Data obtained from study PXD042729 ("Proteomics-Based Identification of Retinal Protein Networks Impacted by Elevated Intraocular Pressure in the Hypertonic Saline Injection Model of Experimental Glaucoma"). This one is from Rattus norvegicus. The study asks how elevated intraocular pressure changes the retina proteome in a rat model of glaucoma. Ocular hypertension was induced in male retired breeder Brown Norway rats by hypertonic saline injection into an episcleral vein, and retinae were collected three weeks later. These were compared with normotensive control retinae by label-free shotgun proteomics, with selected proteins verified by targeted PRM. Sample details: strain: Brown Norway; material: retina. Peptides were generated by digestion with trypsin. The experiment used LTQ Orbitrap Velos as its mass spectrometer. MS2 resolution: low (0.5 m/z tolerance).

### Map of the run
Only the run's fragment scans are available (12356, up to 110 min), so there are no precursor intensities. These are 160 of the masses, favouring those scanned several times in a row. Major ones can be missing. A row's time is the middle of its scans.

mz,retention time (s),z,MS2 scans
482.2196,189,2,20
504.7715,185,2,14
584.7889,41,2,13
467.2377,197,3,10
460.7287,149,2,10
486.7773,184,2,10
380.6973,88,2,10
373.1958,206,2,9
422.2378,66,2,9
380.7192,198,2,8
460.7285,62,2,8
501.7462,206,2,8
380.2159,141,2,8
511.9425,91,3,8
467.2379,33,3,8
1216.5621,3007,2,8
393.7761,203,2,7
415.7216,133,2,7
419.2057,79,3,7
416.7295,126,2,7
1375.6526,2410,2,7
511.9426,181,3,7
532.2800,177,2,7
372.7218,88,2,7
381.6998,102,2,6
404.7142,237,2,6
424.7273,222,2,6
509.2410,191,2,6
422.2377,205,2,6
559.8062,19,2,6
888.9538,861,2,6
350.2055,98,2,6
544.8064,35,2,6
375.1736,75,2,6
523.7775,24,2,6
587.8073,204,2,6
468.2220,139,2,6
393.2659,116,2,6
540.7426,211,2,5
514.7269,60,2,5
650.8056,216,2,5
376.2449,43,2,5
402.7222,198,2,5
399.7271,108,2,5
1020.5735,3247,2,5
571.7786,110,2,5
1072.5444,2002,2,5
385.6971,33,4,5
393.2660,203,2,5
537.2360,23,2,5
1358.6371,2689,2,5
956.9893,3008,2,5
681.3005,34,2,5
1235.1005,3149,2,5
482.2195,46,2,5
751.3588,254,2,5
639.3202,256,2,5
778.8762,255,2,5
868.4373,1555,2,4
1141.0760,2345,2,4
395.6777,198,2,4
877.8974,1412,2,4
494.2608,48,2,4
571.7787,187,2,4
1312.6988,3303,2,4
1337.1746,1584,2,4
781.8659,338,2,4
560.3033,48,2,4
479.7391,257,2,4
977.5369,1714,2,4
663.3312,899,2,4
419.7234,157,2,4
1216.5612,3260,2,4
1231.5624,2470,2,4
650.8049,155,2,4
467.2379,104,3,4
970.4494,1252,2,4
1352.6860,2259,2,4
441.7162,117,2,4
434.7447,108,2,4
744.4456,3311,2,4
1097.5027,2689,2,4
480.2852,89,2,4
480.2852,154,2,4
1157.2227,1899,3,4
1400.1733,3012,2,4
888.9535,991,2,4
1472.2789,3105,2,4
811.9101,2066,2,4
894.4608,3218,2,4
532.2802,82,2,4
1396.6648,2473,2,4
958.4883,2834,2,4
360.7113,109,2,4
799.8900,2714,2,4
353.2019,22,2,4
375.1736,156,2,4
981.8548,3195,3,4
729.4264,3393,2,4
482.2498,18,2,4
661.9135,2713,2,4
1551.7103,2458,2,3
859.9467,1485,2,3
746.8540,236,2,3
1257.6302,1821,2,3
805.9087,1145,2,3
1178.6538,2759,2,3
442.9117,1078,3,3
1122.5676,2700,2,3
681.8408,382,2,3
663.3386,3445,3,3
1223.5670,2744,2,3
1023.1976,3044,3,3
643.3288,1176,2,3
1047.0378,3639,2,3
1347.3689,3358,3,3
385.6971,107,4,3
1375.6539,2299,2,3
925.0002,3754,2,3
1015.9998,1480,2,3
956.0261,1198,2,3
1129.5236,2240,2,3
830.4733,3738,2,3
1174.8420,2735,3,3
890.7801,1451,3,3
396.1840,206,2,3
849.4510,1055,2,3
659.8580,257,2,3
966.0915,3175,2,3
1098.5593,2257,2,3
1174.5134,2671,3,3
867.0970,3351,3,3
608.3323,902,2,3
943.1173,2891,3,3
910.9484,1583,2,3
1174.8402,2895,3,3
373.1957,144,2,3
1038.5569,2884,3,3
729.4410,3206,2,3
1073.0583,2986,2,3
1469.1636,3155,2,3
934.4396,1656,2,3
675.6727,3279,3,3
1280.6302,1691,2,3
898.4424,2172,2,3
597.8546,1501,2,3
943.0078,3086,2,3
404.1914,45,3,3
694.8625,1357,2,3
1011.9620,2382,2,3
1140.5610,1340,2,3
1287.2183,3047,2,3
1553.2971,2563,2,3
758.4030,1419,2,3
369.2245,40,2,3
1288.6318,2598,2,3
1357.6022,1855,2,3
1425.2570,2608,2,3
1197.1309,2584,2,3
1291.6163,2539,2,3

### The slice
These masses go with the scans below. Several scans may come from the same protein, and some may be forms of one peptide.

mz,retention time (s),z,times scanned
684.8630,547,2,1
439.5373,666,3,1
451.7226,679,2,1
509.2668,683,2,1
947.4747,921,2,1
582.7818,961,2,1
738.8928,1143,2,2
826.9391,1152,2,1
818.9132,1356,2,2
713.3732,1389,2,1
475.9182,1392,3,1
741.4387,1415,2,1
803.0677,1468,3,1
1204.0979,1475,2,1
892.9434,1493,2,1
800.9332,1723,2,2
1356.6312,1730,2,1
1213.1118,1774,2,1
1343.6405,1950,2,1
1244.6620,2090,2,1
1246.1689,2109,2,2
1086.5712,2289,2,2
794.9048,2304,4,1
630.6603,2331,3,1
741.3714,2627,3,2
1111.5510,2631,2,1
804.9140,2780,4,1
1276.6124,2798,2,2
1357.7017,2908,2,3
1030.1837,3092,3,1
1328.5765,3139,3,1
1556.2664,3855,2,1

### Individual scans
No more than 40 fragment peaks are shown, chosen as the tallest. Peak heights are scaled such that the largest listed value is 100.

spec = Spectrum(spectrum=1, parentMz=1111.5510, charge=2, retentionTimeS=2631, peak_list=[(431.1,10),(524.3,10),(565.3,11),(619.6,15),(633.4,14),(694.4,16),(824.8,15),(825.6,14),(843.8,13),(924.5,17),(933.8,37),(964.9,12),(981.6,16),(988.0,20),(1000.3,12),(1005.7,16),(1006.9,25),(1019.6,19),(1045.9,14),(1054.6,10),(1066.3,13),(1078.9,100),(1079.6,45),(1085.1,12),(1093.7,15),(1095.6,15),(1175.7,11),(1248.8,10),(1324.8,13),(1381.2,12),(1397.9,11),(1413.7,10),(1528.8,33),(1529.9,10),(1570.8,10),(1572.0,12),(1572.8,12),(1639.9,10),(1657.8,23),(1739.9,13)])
Assignment: VISGILTQGRC[Carbamidomethyl]DIDEWMTK
Conf.: 90%
Other possibilities: -
Protein: Retinoschisin (Rs1, A0A9K3Y6U2)
Fragment annotation: y4 565.3, y5 694.4, y15++ 933.8, y17++ 1005.7, b13 1413.7, b14 1528.8, b15 1657.8, b17++ 988.0, y8-H2O 1019.6, y15-H2O++ 924.5, y13 or b15-H2O 1639.9, b14 isotope 1529.9

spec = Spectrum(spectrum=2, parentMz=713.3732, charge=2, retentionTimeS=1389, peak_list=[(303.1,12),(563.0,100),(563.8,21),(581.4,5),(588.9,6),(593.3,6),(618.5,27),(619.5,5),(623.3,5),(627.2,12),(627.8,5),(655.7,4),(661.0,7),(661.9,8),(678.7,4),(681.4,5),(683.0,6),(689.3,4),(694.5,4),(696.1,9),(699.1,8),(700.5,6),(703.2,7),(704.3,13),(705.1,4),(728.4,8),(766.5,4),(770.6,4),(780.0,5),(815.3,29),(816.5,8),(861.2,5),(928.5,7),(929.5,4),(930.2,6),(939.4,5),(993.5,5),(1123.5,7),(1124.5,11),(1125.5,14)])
Assignment: ATEPVISFYDKR
Conf.: 99%
Other possibilities: -
Protein: Adenylate kinase isoenzyme 1 (Ak1, P39069)
Fragment annotation: y2 303.1, y4 581.4, y5 728.4, y6 815.3, y7 928.5, y9 1124.5, y9++ 563.0, y10++ 627.2, b10 1123.5, y10-H2O++ 618.5, b6-H2O 593.3, p-H2O++ 704.3, y6 isotope 816.5, y7 isotope 929.5

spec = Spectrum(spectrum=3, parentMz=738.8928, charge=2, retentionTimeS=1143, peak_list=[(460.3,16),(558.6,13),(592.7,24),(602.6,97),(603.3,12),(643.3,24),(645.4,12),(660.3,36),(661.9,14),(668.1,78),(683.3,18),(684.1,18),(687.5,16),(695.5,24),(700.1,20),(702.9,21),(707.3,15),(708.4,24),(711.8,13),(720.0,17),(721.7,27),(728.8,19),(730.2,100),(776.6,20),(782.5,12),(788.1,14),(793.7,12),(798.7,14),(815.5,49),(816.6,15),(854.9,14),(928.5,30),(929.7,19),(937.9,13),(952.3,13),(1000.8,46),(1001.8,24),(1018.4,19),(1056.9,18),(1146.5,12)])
Assignment: GTDFQLNQLQGKK
Conf.: 99%
Other possibilities: -
Protein: Serotransferrin (Tf, P12346)
Fragment annotation: y4 460.3, y7 815.5, y8 928.5, y10++ 602.6, y11++ 660.3, b6-NH3 645.4, p-H2O++ 730.2, y7 isotope 816.6

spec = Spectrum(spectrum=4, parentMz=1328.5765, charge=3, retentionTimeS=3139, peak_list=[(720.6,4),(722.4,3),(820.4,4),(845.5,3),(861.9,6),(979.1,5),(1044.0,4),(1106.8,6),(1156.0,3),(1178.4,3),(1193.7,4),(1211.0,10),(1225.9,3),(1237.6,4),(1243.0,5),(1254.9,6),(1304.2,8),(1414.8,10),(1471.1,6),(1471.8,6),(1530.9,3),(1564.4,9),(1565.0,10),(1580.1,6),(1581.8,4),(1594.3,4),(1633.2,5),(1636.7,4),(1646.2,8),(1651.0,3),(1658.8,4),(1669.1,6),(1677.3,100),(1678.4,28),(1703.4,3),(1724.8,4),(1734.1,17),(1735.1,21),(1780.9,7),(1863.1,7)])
Assignment: C[Carbamidomethyl]VEELPEWNFDGSSTFQSEGSN[Deamidated]SDM[Oxidation]YLHPVAMFR
Conf.: 40%
Other possibilities: C[Carbamidomethyl]VEELPEWNFDGSSTFQ[Deamidated]SEGSNSDM[Oxidation]YLHPVAMFR - 30%
Protein: Glutamine synthetase (Glul, P09606), if the peptide is right
Fragment annotation (first sequence): y21++ 1211.0, y26++ 1471.1, y29++ 1677.3, y30++ 1734.1, y32++ 1863.1, y27++ or b27++ 1564.4

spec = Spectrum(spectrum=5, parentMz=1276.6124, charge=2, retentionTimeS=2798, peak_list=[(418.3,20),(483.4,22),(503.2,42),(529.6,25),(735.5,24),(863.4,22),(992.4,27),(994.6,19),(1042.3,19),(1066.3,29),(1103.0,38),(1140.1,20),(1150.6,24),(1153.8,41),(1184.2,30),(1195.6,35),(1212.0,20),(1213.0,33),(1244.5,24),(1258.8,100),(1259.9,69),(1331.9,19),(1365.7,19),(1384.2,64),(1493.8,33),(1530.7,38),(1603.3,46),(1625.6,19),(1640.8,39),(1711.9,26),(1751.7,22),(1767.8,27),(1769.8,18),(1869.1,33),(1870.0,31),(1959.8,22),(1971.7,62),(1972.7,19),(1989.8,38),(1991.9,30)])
Assignment: EGYNGYTGAFQC[Carbamidomethyl]LVEKGDVAFVK
Conf.: 90%
Other possibilities: -
Protein: Serotransferrin (Tf, P12346)
Fragment annotation: y7 735.5, y8 863.4, y9 992.4, y16 1767.8, y22++ 1212.0, b18 1989.8, b5-H2O 503.2, b10-H2O 1042.3, b18-H2O 1971.7

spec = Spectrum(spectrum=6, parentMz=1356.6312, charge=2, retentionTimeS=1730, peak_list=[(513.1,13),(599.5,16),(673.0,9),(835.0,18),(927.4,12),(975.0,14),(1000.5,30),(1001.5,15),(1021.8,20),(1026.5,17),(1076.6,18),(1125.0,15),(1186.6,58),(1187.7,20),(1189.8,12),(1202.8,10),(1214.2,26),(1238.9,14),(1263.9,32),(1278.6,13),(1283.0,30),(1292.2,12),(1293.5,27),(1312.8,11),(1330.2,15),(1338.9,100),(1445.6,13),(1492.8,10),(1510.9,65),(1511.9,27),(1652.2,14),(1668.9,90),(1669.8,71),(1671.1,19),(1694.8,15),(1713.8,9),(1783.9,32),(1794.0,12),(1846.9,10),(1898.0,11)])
Assignment: EGVC[Carbamidomethyl]PEGSIDSAPVKWC[Carbamidomethyl]ALSHQER
Conf.: 90%
Other possibilities: -
Protein: Serotransferrin (Tf, P12346)
Fragment annotation: y8 1000.5, y9 1186.6, y12 1510.9, y14 1668.9, y14++ 835.0, y15 1783.9, y21++ 1214.2, y22++ 1263.9, y23++ 1292.2, y12-H2O 1492.8, y19-H2O++ 1076.6, b10-H2O 1026.5, b16-H2O 1694.8, y8 isotope 1001.5, y9 isotope 1187.7, y12 isotope 1511.9, y14 isotope 1669.8

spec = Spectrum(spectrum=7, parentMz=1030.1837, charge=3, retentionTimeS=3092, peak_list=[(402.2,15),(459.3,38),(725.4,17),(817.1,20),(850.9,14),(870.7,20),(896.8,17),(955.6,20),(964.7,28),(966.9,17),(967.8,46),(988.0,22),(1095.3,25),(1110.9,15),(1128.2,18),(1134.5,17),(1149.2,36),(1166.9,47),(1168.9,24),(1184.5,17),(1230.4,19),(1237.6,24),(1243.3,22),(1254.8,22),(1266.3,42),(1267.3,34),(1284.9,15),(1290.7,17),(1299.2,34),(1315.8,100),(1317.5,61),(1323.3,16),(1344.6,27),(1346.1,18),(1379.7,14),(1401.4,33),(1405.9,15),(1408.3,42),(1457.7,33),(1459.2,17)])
Assignment: C[Carbamidomethyl]LTKLPEGTTYEEYLGAEYLQAVGNIR
Conf.: 90%
Other possibilities: -
Protein: Serotransferrin (Tf, P12346)
Fragment annotation: y3 402.2, y4 459.3, y8 870.7, y12 1290.7, y19++ 1095.3, y22++ 1237.6, y25++ 1408.3, b20++ 1166.9, b21++ 1230.4, b22++ 1266.3, b23++ 1315.8, b24++ 1344.6, b25++ 1401.4, b26++ 1457.7

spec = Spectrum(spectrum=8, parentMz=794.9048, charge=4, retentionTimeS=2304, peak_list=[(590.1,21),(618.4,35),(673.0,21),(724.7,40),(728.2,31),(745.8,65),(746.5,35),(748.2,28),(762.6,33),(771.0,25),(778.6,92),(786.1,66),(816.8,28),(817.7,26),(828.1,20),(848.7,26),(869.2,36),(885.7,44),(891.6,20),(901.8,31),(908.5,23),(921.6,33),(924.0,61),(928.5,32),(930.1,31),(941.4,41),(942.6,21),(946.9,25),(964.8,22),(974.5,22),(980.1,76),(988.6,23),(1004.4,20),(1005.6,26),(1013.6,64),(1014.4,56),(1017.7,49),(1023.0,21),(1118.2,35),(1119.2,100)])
Assignment: HTTIFEVLPQKADRDQYELLC[Carbamidomethyl]LDNTR at M+1
Conf.: 85%
Other possibilities: -
Protein: Serotransferrin (Tf, P12346)
Fragment annotation: y5 618.4, y6 778.6, y7 891.6, y8 1004.4, y13++ 848.7, y16++ 1005.6, y18++ 1118.2, y20+++ 816.8, y24+++ 980.1, y15++ or b8 941.4

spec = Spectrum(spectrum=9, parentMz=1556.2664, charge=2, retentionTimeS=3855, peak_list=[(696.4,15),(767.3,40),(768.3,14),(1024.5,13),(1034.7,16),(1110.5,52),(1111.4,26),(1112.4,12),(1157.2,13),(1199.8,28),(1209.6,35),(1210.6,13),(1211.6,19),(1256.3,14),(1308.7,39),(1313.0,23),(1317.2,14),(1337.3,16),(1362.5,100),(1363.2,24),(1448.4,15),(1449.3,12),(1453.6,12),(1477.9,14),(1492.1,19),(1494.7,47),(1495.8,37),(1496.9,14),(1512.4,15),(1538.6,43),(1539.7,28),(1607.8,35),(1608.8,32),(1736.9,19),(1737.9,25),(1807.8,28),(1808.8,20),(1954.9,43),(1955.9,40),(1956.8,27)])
Assignment: ESGDVLLSGADIFAELGEVVSGAKPAYC[Carbamidomethyl]EK
Conf.: 99%
Other possibilities: -
Protein: Ketimine reductase mu-crystallin (Crym, Q9QYU4)
Fragment annotation: y6 767.3, y10 1110.5, y11 1209.6, y12 1308.7, y14 1494.7, y15 1607.8, y16 1736.9, y17 1807.8, y18 1954.9, y19++ 1034.7, y23++ 1199.8, y24++ 1256.3, y26++ 1362.5, y28++ 1448.4, y29++ 1492.1, b7-H2O 696.4, y6 isotope 768.3, y10 isotope 1111.4, y11 isotope 1210.6, y14 isotope 1495.8, y15 isotope 1608.8, y17 isotope 1808.8, y18 isotope 1955.9

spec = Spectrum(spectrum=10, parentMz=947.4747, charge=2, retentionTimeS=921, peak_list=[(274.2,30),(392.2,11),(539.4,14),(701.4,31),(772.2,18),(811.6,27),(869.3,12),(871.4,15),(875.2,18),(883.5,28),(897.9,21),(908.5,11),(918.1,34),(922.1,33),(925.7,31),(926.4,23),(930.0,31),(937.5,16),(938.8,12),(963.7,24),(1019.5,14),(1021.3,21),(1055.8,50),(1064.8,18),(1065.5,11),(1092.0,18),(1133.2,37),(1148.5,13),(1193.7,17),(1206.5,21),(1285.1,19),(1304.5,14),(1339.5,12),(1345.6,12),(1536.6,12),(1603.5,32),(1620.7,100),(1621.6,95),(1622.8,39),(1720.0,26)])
Assignment: TRENAEKFASSVQGDVR
Conf.: 90%
Other possibilities: -
Protein: Ketimine reductase mu-crystallin (Crym, Q9QYU4)
Fragment annotation: y2 274.2, y10 1065.5, y11 1193.7, b6 701.4, b15 1620.7, b16 1720.0, a9 1019.5, b15 isotope 1621.6

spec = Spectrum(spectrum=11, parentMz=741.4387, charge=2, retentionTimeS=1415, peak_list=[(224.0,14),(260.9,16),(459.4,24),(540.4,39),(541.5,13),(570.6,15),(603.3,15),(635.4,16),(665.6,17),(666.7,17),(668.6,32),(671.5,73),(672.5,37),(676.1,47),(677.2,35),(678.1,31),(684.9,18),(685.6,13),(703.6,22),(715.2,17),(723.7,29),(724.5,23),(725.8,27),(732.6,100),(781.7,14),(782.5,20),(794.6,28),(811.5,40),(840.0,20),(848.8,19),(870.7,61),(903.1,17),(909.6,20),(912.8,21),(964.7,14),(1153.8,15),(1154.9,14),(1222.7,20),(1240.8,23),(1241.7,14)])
Assignment: LQSLQLQPDKAKL
Conf.: 99%
Other possibilities: -
Protein: Sterol carrier protein 2 (Scp2, P11915)
Fragment annotation: y4 459.4, y6 671.5, y10 1153.8, y11 1240.8, y12++ 684.9, b7 811.5, b11 1222.7, y7-NH3 782.5, b7-NH3 794.6, b12++ or y12-H2O++ 676.1, p-H2O++ 732.6, y6 isotope 672.5, y10 isotope 1154.9, y11 isotope 1241.7

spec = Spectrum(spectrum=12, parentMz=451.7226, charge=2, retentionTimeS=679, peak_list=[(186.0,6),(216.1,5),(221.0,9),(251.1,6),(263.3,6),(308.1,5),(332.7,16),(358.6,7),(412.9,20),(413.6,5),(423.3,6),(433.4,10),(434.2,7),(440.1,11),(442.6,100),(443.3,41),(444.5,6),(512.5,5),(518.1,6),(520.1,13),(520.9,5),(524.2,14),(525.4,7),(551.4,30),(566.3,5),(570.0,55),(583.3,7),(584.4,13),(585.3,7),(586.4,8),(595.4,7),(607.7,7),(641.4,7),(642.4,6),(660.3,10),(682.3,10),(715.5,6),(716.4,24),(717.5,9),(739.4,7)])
Assignment: YGSATFTR
Conf.: 99%
Other possibilities: -
Protein: Alpha-2-macroglobulin (A2m, P06238)
Fragment annotation: y3 423.3, y4 524.2, y5 595.4, y6 682.3, y7 739.4, b2 221.0, b3 308.1, y6-H2O++ 332.7, p-H2O++ 442.6

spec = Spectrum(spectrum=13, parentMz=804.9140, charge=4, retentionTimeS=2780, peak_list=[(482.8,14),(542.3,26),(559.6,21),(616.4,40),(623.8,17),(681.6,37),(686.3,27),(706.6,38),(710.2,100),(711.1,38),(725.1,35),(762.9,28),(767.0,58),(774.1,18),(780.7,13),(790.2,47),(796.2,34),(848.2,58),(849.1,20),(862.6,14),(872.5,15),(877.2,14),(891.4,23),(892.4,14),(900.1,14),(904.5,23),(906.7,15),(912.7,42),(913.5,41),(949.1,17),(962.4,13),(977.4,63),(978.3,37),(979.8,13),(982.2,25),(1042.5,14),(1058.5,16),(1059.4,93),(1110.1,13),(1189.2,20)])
Assignment: C[Carbamidomethyl]LTKLPEGTTYEEYLGAEYLQAVGNIRK
Conf.: 90%
Other possibilities: -
Protein: Serotransferrin (Tf, P12346)
Fragment annotation: y6 686.3, y12++ 681.6, y13++ 710.2, y15++ 848.2, y16++ 912.7, y17++ 977.4, y18++ 1058.5, b5 616.4, b15++ 900.1, b19++ 1110.1

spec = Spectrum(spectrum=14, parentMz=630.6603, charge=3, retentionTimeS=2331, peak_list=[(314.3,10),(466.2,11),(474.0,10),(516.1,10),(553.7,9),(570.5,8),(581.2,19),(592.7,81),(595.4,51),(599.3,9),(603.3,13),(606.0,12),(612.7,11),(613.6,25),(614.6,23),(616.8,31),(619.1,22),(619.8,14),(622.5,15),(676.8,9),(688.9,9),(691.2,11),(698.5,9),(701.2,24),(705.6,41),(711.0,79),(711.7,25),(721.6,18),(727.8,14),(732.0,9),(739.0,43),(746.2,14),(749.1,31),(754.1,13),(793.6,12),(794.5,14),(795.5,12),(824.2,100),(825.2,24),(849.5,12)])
Assignment: DKGVNSFLVFMAYKDR
Conf.: 90%
Other possibilities: -
Protein: Dihydropyrimidinase-related protein 4 (Dpysl4, Q62951)
Fragment annotation: y4 581.2, y11++ 688.9, y12++ 746.2, y14++ 824.2, y15+++ 592.7, b11++ 619.8, b15-H2O++ 849.5

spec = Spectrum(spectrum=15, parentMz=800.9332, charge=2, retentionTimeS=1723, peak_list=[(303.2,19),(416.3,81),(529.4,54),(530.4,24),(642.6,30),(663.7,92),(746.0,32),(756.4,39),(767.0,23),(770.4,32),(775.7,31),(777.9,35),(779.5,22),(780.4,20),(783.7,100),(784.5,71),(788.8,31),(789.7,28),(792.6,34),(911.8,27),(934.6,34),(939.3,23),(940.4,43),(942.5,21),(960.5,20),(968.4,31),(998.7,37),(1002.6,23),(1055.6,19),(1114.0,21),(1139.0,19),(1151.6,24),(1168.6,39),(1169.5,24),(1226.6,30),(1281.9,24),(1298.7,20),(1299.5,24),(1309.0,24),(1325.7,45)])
Assignment: FQVNNNNQLLLQR
Conf.: 99%
Other possibilities: -
Protein: Alpha-2-macroglobulin (A2m, P06238)
Fragment annotation: y2 303.2, y3 416.3, y4 529.4, y5 642.6, y6 770.4, y8 998.7, y10 1226.6, y11 1325.7, y11++ 663.7, b11 1298.7, b8-NH3 942.5, b9-NH3 1055.6, y4 isotope 530.4

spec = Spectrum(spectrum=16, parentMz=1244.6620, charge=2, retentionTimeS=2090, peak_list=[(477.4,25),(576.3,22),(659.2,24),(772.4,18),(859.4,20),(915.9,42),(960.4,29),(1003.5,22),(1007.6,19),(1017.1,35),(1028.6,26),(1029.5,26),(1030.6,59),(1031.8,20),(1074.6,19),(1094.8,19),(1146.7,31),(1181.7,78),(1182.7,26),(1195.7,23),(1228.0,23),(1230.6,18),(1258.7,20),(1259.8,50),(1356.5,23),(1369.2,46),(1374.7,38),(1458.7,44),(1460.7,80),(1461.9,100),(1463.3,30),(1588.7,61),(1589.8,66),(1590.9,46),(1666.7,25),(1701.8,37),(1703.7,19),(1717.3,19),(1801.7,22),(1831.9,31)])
Assignment: VLEDSDLKKSDIDEIVLVGGSTR
Conf.: 90%
Other possibilities: -
Protein: Endoplasmic reticulum chaperone BiP (Hspa5, P06761)
Fragment annotation: y5 477.4, y6 576.3, y10 1030.6, y12 1258.7, y14 1460.7, y15 1588.7, y16++ 859.4, y17++ 915.9, b6 659.2, b7 772.4, b9 1028.6, b11 1230.6, b13 1458.7, y13-NH3 1356.5, y19-H2O++ 1007.6, y15 isotope 1589.8

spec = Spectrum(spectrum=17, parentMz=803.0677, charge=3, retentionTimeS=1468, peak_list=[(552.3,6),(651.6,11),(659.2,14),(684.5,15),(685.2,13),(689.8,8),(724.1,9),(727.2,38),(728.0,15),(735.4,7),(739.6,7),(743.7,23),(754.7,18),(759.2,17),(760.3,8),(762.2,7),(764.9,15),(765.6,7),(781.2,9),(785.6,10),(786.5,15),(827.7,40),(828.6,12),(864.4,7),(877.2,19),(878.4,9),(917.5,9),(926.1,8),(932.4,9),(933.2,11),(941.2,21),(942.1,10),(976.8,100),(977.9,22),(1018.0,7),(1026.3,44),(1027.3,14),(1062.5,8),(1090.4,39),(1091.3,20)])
Assignment: DLGAVAQVHAENGDIVEEEQKR
Conf.: 90%
Other possibilities: -
Protein: Dihydropyrimidinase-related protein 4 (Dpysl4, Q62951)
Fragment annotation: y7 917.5, y11++ 659.2, y13++ 759.2, y14++ 827.7, y14+++ 552.3, y15++ 877.2, y16++ 941.2, y17++ 976.8, y17+++ 651.6, y18++ 1026.3, y18+++ 684.5, y20++ 1090.4, y20+++ 727.2, y21+++ 764.9, b16-H2O++ 786.5

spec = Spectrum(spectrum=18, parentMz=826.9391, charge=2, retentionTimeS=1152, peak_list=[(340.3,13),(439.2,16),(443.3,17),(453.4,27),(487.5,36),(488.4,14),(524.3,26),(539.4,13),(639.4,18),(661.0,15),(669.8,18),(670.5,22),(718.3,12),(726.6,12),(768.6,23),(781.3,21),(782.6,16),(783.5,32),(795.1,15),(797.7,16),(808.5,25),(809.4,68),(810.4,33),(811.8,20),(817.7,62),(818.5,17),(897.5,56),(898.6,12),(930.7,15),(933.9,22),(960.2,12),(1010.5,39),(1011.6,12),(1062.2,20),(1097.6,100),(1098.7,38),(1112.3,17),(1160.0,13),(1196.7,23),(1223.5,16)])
Assignment: ISNAAVSINDHTALAR
Conf.: 99%
Other possibilities: -
Protein: Trifunctional purine biosynthetic protein adenosine-3 (Gart, A6JLG8)
Fragment annotation: y7 783.5, y8 897.5, y9 1010.5, y10 1097.6, y11 1196.7, b12 1223.5, b5-H2O 439.2, b6-NH3 539.4, p-H2O++ 817.7, y8 isotope 898.6, y9 isotope 1011.6, y10 isotope 1098.7

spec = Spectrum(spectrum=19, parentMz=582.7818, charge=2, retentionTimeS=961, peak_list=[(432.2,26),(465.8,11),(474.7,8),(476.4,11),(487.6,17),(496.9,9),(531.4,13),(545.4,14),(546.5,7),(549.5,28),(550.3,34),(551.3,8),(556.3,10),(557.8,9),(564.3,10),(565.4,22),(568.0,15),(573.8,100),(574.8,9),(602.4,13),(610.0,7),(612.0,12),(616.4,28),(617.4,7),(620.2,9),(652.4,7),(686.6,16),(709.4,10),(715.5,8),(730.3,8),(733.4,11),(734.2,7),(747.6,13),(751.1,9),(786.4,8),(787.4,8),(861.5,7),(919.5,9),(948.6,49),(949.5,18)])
Assignment: SESNMAIADVK
Conf.: 99%
Other possibilities: -
Protein: Alpha-2-macroglobulin (A2m, P06238)
Fragment annotation: y4 432.2, y5 545.4, y6 616.4, y7 747.6, y8 861.5, y9 948.6, y9++ 474.7, b6 620.2, b7 733.4, b9 919.5, b6-H2O 602.4, b8-H2O 786.4, p-H2O++ 573.8, y6 isotope 617.4, y9 isotope 949.5

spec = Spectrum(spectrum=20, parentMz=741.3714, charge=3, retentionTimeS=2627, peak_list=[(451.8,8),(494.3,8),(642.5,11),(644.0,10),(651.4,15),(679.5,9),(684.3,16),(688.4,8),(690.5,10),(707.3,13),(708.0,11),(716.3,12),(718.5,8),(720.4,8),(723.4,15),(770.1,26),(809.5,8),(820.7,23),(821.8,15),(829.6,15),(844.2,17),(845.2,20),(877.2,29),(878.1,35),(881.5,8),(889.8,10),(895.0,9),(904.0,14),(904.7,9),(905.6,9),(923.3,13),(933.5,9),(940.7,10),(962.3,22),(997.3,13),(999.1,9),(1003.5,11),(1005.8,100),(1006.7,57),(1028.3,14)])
Assignment: VISGILTQGRC[Carbamidomethyl]DIDEWMTK
Conf.: 90%
Other possibilities: -
Protein: Retinoschisin (Rs1, A0A9K3Y6U2)
Fragment annotation: y6 809.5, y12++ 770.1, y14++ 877.2, y15++ 933.5, y16++ 962.3, y17++ 1005.8, b7 684.3, b15++ 829.6, y13++ or b15-H2O++ 820.7

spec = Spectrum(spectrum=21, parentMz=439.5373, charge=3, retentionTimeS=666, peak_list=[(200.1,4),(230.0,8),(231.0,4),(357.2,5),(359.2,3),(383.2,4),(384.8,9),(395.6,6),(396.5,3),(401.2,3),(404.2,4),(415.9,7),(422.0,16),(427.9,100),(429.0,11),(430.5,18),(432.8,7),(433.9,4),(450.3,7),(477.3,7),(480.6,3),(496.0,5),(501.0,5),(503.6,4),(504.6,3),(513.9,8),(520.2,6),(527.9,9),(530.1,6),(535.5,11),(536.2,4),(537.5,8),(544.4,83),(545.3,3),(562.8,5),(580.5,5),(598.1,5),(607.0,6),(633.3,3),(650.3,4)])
Assignment: DNSTMGYMAAKK
Conf.: 55%
Other possibilities: -
Protein: Heat shock protein HSP 90-alpha (Hsp90aa1, P82995), if the peptide is right
Fragment annotation: y7++ 384.8, y8++ 450.3, y10++ 544.4, b2 230.0, y10-H2O++ 535.5

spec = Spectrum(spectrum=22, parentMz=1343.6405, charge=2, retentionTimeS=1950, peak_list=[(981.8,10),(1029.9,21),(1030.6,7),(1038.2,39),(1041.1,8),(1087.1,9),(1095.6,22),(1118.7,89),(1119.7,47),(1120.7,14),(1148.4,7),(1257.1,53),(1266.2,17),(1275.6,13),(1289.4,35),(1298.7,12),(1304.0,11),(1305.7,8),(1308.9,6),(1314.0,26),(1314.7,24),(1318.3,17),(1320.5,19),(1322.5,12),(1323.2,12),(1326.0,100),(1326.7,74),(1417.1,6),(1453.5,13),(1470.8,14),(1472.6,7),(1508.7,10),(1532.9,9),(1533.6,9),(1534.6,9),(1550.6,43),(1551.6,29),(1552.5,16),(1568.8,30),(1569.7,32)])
Assignment: GYFEDRRPSANC[Carbamidomethyl]DPYAVTEAIVR
Conf.: 60%
Other possibilities: -
Protein: Glutamine synthetase (Glul, P09606), if the peptide is right
Fragment annotation: y10 1118.7, y18++ 1038.2, y19++ 1095.6, b12 1453.5, b13 1568.8, b11-H2O 1275.6, b13-H2O 1550.6, y10 isotope 1119.7, b13 isotope 1569.7

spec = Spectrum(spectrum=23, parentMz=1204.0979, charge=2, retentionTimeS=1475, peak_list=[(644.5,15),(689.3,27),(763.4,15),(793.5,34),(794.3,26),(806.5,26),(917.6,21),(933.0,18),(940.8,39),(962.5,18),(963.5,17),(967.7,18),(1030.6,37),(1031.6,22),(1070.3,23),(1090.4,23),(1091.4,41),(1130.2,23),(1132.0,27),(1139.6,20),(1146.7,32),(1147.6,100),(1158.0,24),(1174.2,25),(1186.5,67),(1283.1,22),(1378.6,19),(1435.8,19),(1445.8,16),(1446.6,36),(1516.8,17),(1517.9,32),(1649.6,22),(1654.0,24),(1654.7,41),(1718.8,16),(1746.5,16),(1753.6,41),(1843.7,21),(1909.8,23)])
The same neutral mass as scan 17, at another charge and at about the same time. Shared peaks include scan 17's y7, y16++ and y20++.
Assignment: DLGAVAQVHAENGDIVEEEQKR
Conf.: 90%
Other possibilities: -
Protein: Dihydropyrimidinase-related protein 4 (Dpysl4, Q62951)
Fragment annotation: y5 689.3, y7 917.6, y8 1030.6, y12 1445.8, y13 1516.8, y14 1654.0, y16++ 940.8, y20++ 1090.4, y21++ 1146.7, b10 962.5, b11 1091.4, b17 1718.8, y17-H2O++ 967.7, y8 isotope 1031.6

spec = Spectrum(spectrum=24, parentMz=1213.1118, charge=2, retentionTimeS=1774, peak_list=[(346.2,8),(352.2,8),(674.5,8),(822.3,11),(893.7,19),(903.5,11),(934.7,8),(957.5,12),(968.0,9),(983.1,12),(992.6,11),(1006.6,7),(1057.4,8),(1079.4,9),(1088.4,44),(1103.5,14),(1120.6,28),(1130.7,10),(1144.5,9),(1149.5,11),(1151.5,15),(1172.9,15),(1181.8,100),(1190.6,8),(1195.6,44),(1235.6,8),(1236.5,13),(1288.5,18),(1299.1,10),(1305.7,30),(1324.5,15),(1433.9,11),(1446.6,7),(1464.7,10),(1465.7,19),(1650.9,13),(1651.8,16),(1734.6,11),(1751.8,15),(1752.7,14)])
Assignment: HIYFITGETKDQVANSAFVER
Conf.: 99%
Other possibilities: -
Protein: Heat shock protein HSP 90-alpha (Hsp90aa1, P82995)
Fragment annotation: y7 822.3, y9 992.6, y10 1120.6, y11 1235.6, y13 1464.7, y15 1650.9, y16 1751.8, y18++ 1006.6, y19++ 1088.4, y20++ 1144.5, b5 674.5, b10 1190.6, b11 1305.7, b12 1433.9, y10-NH3 1103.5, y13-H2O 1446.6, y15 isotope 1651.8, y16 isotope 1752.7

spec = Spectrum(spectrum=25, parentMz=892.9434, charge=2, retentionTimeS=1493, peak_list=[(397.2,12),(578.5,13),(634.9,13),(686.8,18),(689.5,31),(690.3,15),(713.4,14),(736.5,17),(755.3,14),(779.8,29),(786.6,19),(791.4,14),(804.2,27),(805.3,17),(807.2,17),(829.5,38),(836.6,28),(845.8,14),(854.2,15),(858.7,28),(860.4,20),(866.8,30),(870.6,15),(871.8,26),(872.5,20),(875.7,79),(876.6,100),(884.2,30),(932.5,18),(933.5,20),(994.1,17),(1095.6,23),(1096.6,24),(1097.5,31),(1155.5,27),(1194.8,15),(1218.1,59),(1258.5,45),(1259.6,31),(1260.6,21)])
Assignment: LNWIYYKDQTGNNR
Conf.: 99%
Other possibilities: -
Protein: Retinoschisin (Rs1, A0A9K3Y6U2)
Fragment annotation: y6 689.5, y7 804.2, y8 932.5, y9 1095.6, y10 1258.5, b8 1096.6, b3-NH3 397.2, b6-NH3 or y13++ 836.6, p-H2O++ 884.2, y7 isotope 805.3, y10 isotope 1259.6

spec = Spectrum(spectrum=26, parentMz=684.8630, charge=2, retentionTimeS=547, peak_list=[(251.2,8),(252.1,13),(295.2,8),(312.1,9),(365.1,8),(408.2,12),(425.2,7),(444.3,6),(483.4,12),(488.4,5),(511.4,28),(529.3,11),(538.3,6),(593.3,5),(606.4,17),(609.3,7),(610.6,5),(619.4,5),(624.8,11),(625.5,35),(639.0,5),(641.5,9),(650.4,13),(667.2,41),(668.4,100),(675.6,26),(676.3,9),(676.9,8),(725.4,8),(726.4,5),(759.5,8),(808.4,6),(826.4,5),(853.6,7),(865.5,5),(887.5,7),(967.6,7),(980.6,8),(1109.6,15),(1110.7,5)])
Assignment: MKETAEAYLGKK
Conf.: 75%
Other possibilities: -
Protein: Endoplasmic reticulum chaperone BiP (Hspa5, P06761), if the peptide is right
Fragment annotation: y7 808.4, y9 980.6, y10 1109.6, y11++ 619.4, p-H2O++ 675.6, y10 isotope 1110.7

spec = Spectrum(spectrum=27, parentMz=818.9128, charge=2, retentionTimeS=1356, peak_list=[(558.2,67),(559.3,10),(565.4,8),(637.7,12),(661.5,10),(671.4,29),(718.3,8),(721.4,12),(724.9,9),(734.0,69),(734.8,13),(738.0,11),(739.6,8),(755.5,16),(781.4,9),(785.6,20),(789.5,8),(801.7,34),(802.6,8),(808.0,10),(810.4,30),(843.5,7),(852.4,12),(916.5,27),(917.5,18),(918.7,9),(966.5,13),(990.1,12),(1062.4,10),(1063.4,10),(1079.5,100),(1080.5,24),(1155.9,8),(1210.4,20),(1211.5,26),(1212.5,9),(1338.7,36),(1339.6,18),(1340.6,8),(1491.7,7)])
Assignment: GIKQMYMNLPQGEK
Conf.: 99%
Other possibilities: -
Protein: Glutamine synthetase (Glul, P09606)
Fragment annotation: y5 558.2, y6 671.4, y8 916.5, y9 1079.5, y10 1210.4, y11 1338.7, y12++ 734.0, b6 721.4, b7 852.4, b8 966.5, y12-H2O++ 724.9, y13-H2O++ 781.4, y9-NH3 or b9-NH3 1062.4, y5 isotope 559.3, y8 isotope 917.5, y9 isotope 1080.5, y11 isotope 1339.6

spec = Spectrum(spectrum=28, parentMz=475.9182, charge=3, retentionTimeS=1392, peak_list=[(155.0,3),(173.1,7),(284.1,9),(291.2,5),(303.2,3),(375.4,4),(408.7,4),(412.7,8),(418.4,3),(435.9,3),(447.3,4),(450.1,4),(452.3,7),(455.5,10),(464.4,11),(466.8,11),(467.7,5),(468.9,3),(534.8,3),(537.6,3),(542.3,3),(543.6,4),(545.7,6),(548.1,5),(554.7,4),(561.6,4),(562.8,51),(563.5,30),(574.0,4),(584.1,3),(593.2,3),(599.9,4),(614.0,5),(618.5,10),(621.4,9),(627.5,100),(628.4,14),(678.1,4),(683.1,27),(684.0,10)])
Assignment: ATEPVISFYDKR
Conf.: 99%
Other possibilities: -
Protein: Adenylate kinase isoenzyme 1 (Ak1, P39069)
Fragment annotation: y2 303.2, y3 418.4, y10++ 627.5, y11++ 678.1, b2 173.1, y10-H2O++ 618.5, b3-H2O 284.1

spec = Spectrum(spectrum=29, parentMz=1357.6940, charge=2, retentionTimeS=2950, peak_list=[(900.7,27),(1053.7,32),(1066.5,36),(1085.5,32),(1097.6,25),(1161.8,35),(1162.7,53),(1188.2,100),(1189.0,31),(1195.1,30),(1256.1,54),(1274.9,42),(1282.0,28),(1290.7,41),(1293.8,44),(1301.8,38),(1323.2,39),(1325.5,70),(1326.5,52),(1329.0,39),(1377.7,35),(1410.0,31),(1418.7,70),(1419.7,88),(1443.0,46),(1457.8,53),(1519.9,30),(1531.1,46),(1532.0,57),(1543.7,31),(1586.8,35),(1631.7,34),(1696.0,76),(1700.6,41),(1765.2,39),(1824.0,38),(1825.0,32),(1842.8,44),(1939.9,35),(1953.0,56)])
Assignment: LPEGTTYEEYLGAEYLQAVGNIRK
Conf.: 90%
Other possibilities: -
Protein: Serotransferrin (Tf, P12346)
Fragment annotation: y10 1161.8, y11 1290.7, y13 1418.7, y14 1532.0, y16 1824.0, y17 1953.0, y21++ 1188.2, b17-H2O 1939.9, y16 isotope 1825.0

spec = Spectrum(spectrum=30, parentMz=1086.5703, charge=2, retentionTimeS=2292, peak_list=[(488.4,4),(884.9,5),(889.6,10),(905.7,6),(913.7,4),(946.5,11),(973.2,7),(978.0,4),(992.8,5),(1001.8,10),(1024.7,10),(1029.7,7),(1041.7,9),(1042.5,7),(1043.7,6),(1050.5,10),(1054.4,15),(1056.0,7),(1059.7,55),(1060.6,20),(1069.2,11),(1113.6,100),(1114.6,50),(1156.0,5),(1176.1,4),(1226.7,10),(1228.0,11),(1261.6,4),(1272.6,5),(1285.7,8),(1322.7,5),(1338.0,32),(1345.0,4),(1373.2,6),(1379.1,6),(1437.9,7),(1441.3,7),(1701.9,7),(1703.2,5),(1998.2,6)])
Assignment: AVGKDNFTLIPEGINGIEER
Conf.: 90%
Other possibilities: -
Protein: Dihydropyrimidinase-related protein 4 (Dpysl4, Q62951)
Fragment annotation: y10 1113.6, y11 1226.7, y15 1701.9, y17++ 973.2, y18++ 1001.8, b9 946.5, b10 1059.7, b12 1285.7, b19 1998.2, y12-NH3 1322.7, y18-H2O++ 992.8, b10-H2O 1041.7, b14-H2O 1437.9, b10 isotope 1060.6, y10 isotope 1114.6

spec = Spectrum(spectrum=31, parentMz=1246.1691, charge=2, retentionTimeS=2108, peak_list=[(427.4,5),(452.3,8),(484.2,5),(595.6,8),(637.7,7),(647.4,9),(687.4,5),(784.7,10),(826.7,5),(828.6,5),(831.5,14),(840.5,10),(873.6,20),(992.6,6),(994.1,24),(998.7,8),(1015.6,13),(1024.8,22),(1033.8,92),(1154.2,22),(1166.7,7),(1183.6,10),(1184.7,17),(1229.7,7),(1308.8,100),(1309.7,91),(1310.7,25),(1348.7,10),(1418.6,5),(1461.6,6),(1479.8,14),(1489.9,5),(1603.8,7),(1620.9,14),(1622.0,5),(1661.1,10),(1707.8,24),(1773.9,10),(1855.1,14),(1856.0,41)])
Assignment: GQKIPIFSAAGLPHNEIAAQIC[Carbamidomethyl]R
Conf.: 90%
Other possibilities: -
Protein: V-type proton ATPase subunit B, brain isoform (Atp6v1b2, P62815)
Fragment annotation: y5 647.4, y7 831.5, y11 1308.8, y15 1620.9, y16 1707.8, y17 1855.1, b4 427.4, b6 637.7, b7 784.7, b12 1183.6, b16 1661.1, b17 1773.9, y15-NH3 1603.8, b12-NH3 1166.7, y11 isotope 1309.7, y15 isotope 1622.0

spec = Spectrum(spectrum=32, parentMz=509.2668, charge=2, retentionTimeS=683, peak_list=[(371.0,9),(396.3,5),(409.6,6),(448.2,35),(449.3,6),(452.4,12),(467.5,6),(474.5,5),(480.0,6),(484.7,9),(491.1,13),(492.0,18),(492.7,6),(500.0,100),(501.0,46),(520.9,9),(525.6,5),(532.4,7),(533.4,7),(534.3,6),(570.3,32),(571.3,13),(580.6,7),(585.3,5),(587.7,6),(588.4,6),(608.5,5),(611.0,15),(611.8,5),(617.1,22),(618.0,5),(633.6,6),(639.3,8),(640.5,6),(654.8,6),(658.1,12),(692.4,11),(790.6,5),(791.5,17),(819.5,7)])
Assignment: unidentified

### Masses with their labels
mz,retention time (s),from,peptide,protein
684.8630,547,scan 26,MKETAEAYLGKK (uncertain),"Hspa5, if the peptide is right"
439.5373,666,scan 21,DNSTMGYMAAKK (uncertain),"Hsp90aa1, if the peptide is right"
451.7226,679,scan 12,YGSATFTR,A2m
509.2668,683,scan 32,no label,-
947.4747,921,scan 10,TRENAEKFASSVQGDVR,Crym
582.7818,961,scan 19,SESNMAIADVK,A2m
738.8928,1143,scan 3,GTDFQLNQLQGKK,Tf
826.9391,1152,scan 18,ISNAAVSINDHTALAR,Gart
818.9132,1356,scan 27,GIKQMYMNLPQGEK,Glul
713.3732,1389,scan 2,ATEPVISFYDKR,Ak1
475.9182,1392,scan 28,ATEPVISFYDKR,Ak1
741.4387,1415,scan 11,LQSLQLQPDKAKL,Scp2
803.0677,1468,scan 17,DLGAVAQVHAENGDIVEEEQKR,Dpysl4
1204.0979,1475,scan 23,DLGAVAQVHAENGDIVEEEQKR,Dpysl4
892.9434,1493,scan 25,LNWIYYKDQTGNNR,Rs1
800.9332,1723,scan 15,FQVNNNNQLLLQR,A2m
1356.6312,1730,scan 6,EGVC[Carbamidomethyl]PEGSIDSAPVKWC[Carbamidomethyl]ALSHQER,Tf
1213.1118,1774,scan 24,HIYFITGETKDQVANSAFVER,Hsp90aa1
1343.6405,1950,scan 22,GYFEDRRPSANC[Carbamidomethyl]DPYAVTEAIVR (uncertain),"Glul, if the peptide is right"
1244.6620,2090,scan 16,VLEDSDLKKSDIDEIVLVGGSTR,Hspa5
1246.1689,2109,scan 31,GQKIPIFSAAGLPHNEIAAQIC[Carbamidomethyl]R,Atp6v1b2
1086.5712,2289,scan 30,AVGKDNFTLIPEGINGIEER,Dpysl4
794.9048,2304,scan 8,HTTIFEVLPQKADRDQYELLC[Carbamidomethyl]LDNTR at M+1,Tf
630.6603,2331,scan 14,DKGVNSFLVFMAYKDR,Dpysl4
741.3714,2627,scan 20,VISGILTQGRC[Carbamidomethyl]DIDEWMTK,Rs1
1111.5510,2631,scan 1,VISGILTQGRC[Carbamidomethyl]DIDEWMTK,Rs1
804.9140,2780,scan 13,C[Carbamidomethyl]LTKLPEGTTYEEYLGAEYLQAVGNIRK,Tf
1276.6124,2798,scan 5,EGYNGYTGAFQC[Carbamidomethyl]LVEKGDVAFVK,Tf
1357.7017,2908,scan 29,LPEGTTYEEYLGAEYLQAVGNIRK,Tf
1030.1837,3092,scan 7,C[Carbamidomethyl]LTKLPEGTTYEEYLGAEYLQAVGNIR,Tf
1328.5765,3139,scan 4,C[Carbamidomethyl]VEELPEWNFDGSSTFQSEGSN[Deamidated]SDM[Oxidation]YLHPVAMFR (only a guess),"Glul, if the peptide is right"
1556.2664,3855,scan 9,ESGDVLLSGADIFAELGEVVSGAKPAYC[Carbamidomethyl]EK,Crym

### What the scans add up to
- Scans 1, 20 and 25: 2 peptides of Retinoschisin (Rs1, A0A9K3Y6U2). These scans cover residues 132-150 and 161-174 of its 224 residues.
- Scans 3, 5, 6, 7, 8, 13 and 29: 7 peptides of Serotransferrin (Tf, P12346). These scans cover residues 123-135, 226-251, 347-370, 531-553 and 656-683 of its 698 residues.
- Scans 9 and 10: 2 peptides of Ketimine reductase mu-crystallin (Crym, Q9QYU4). These scans cover residues 169-185 and 256-285 of its 313 residues.
- Scans 12, 15 and 19: 3 peptides of Alpha-2-macroglobulin (A2m, P06238). These scans cover residues 1262-1269, 1288-1300 and 1372-1382 of its 1472 residues.
- Scans 14, 17, 23 and 30: 3 peptides of Dihydropyrimidinase-related protein 4 (Dpysl4, Q62951). These scans cover residues 150-165, 182-203 and 334-353 of its 564 residues.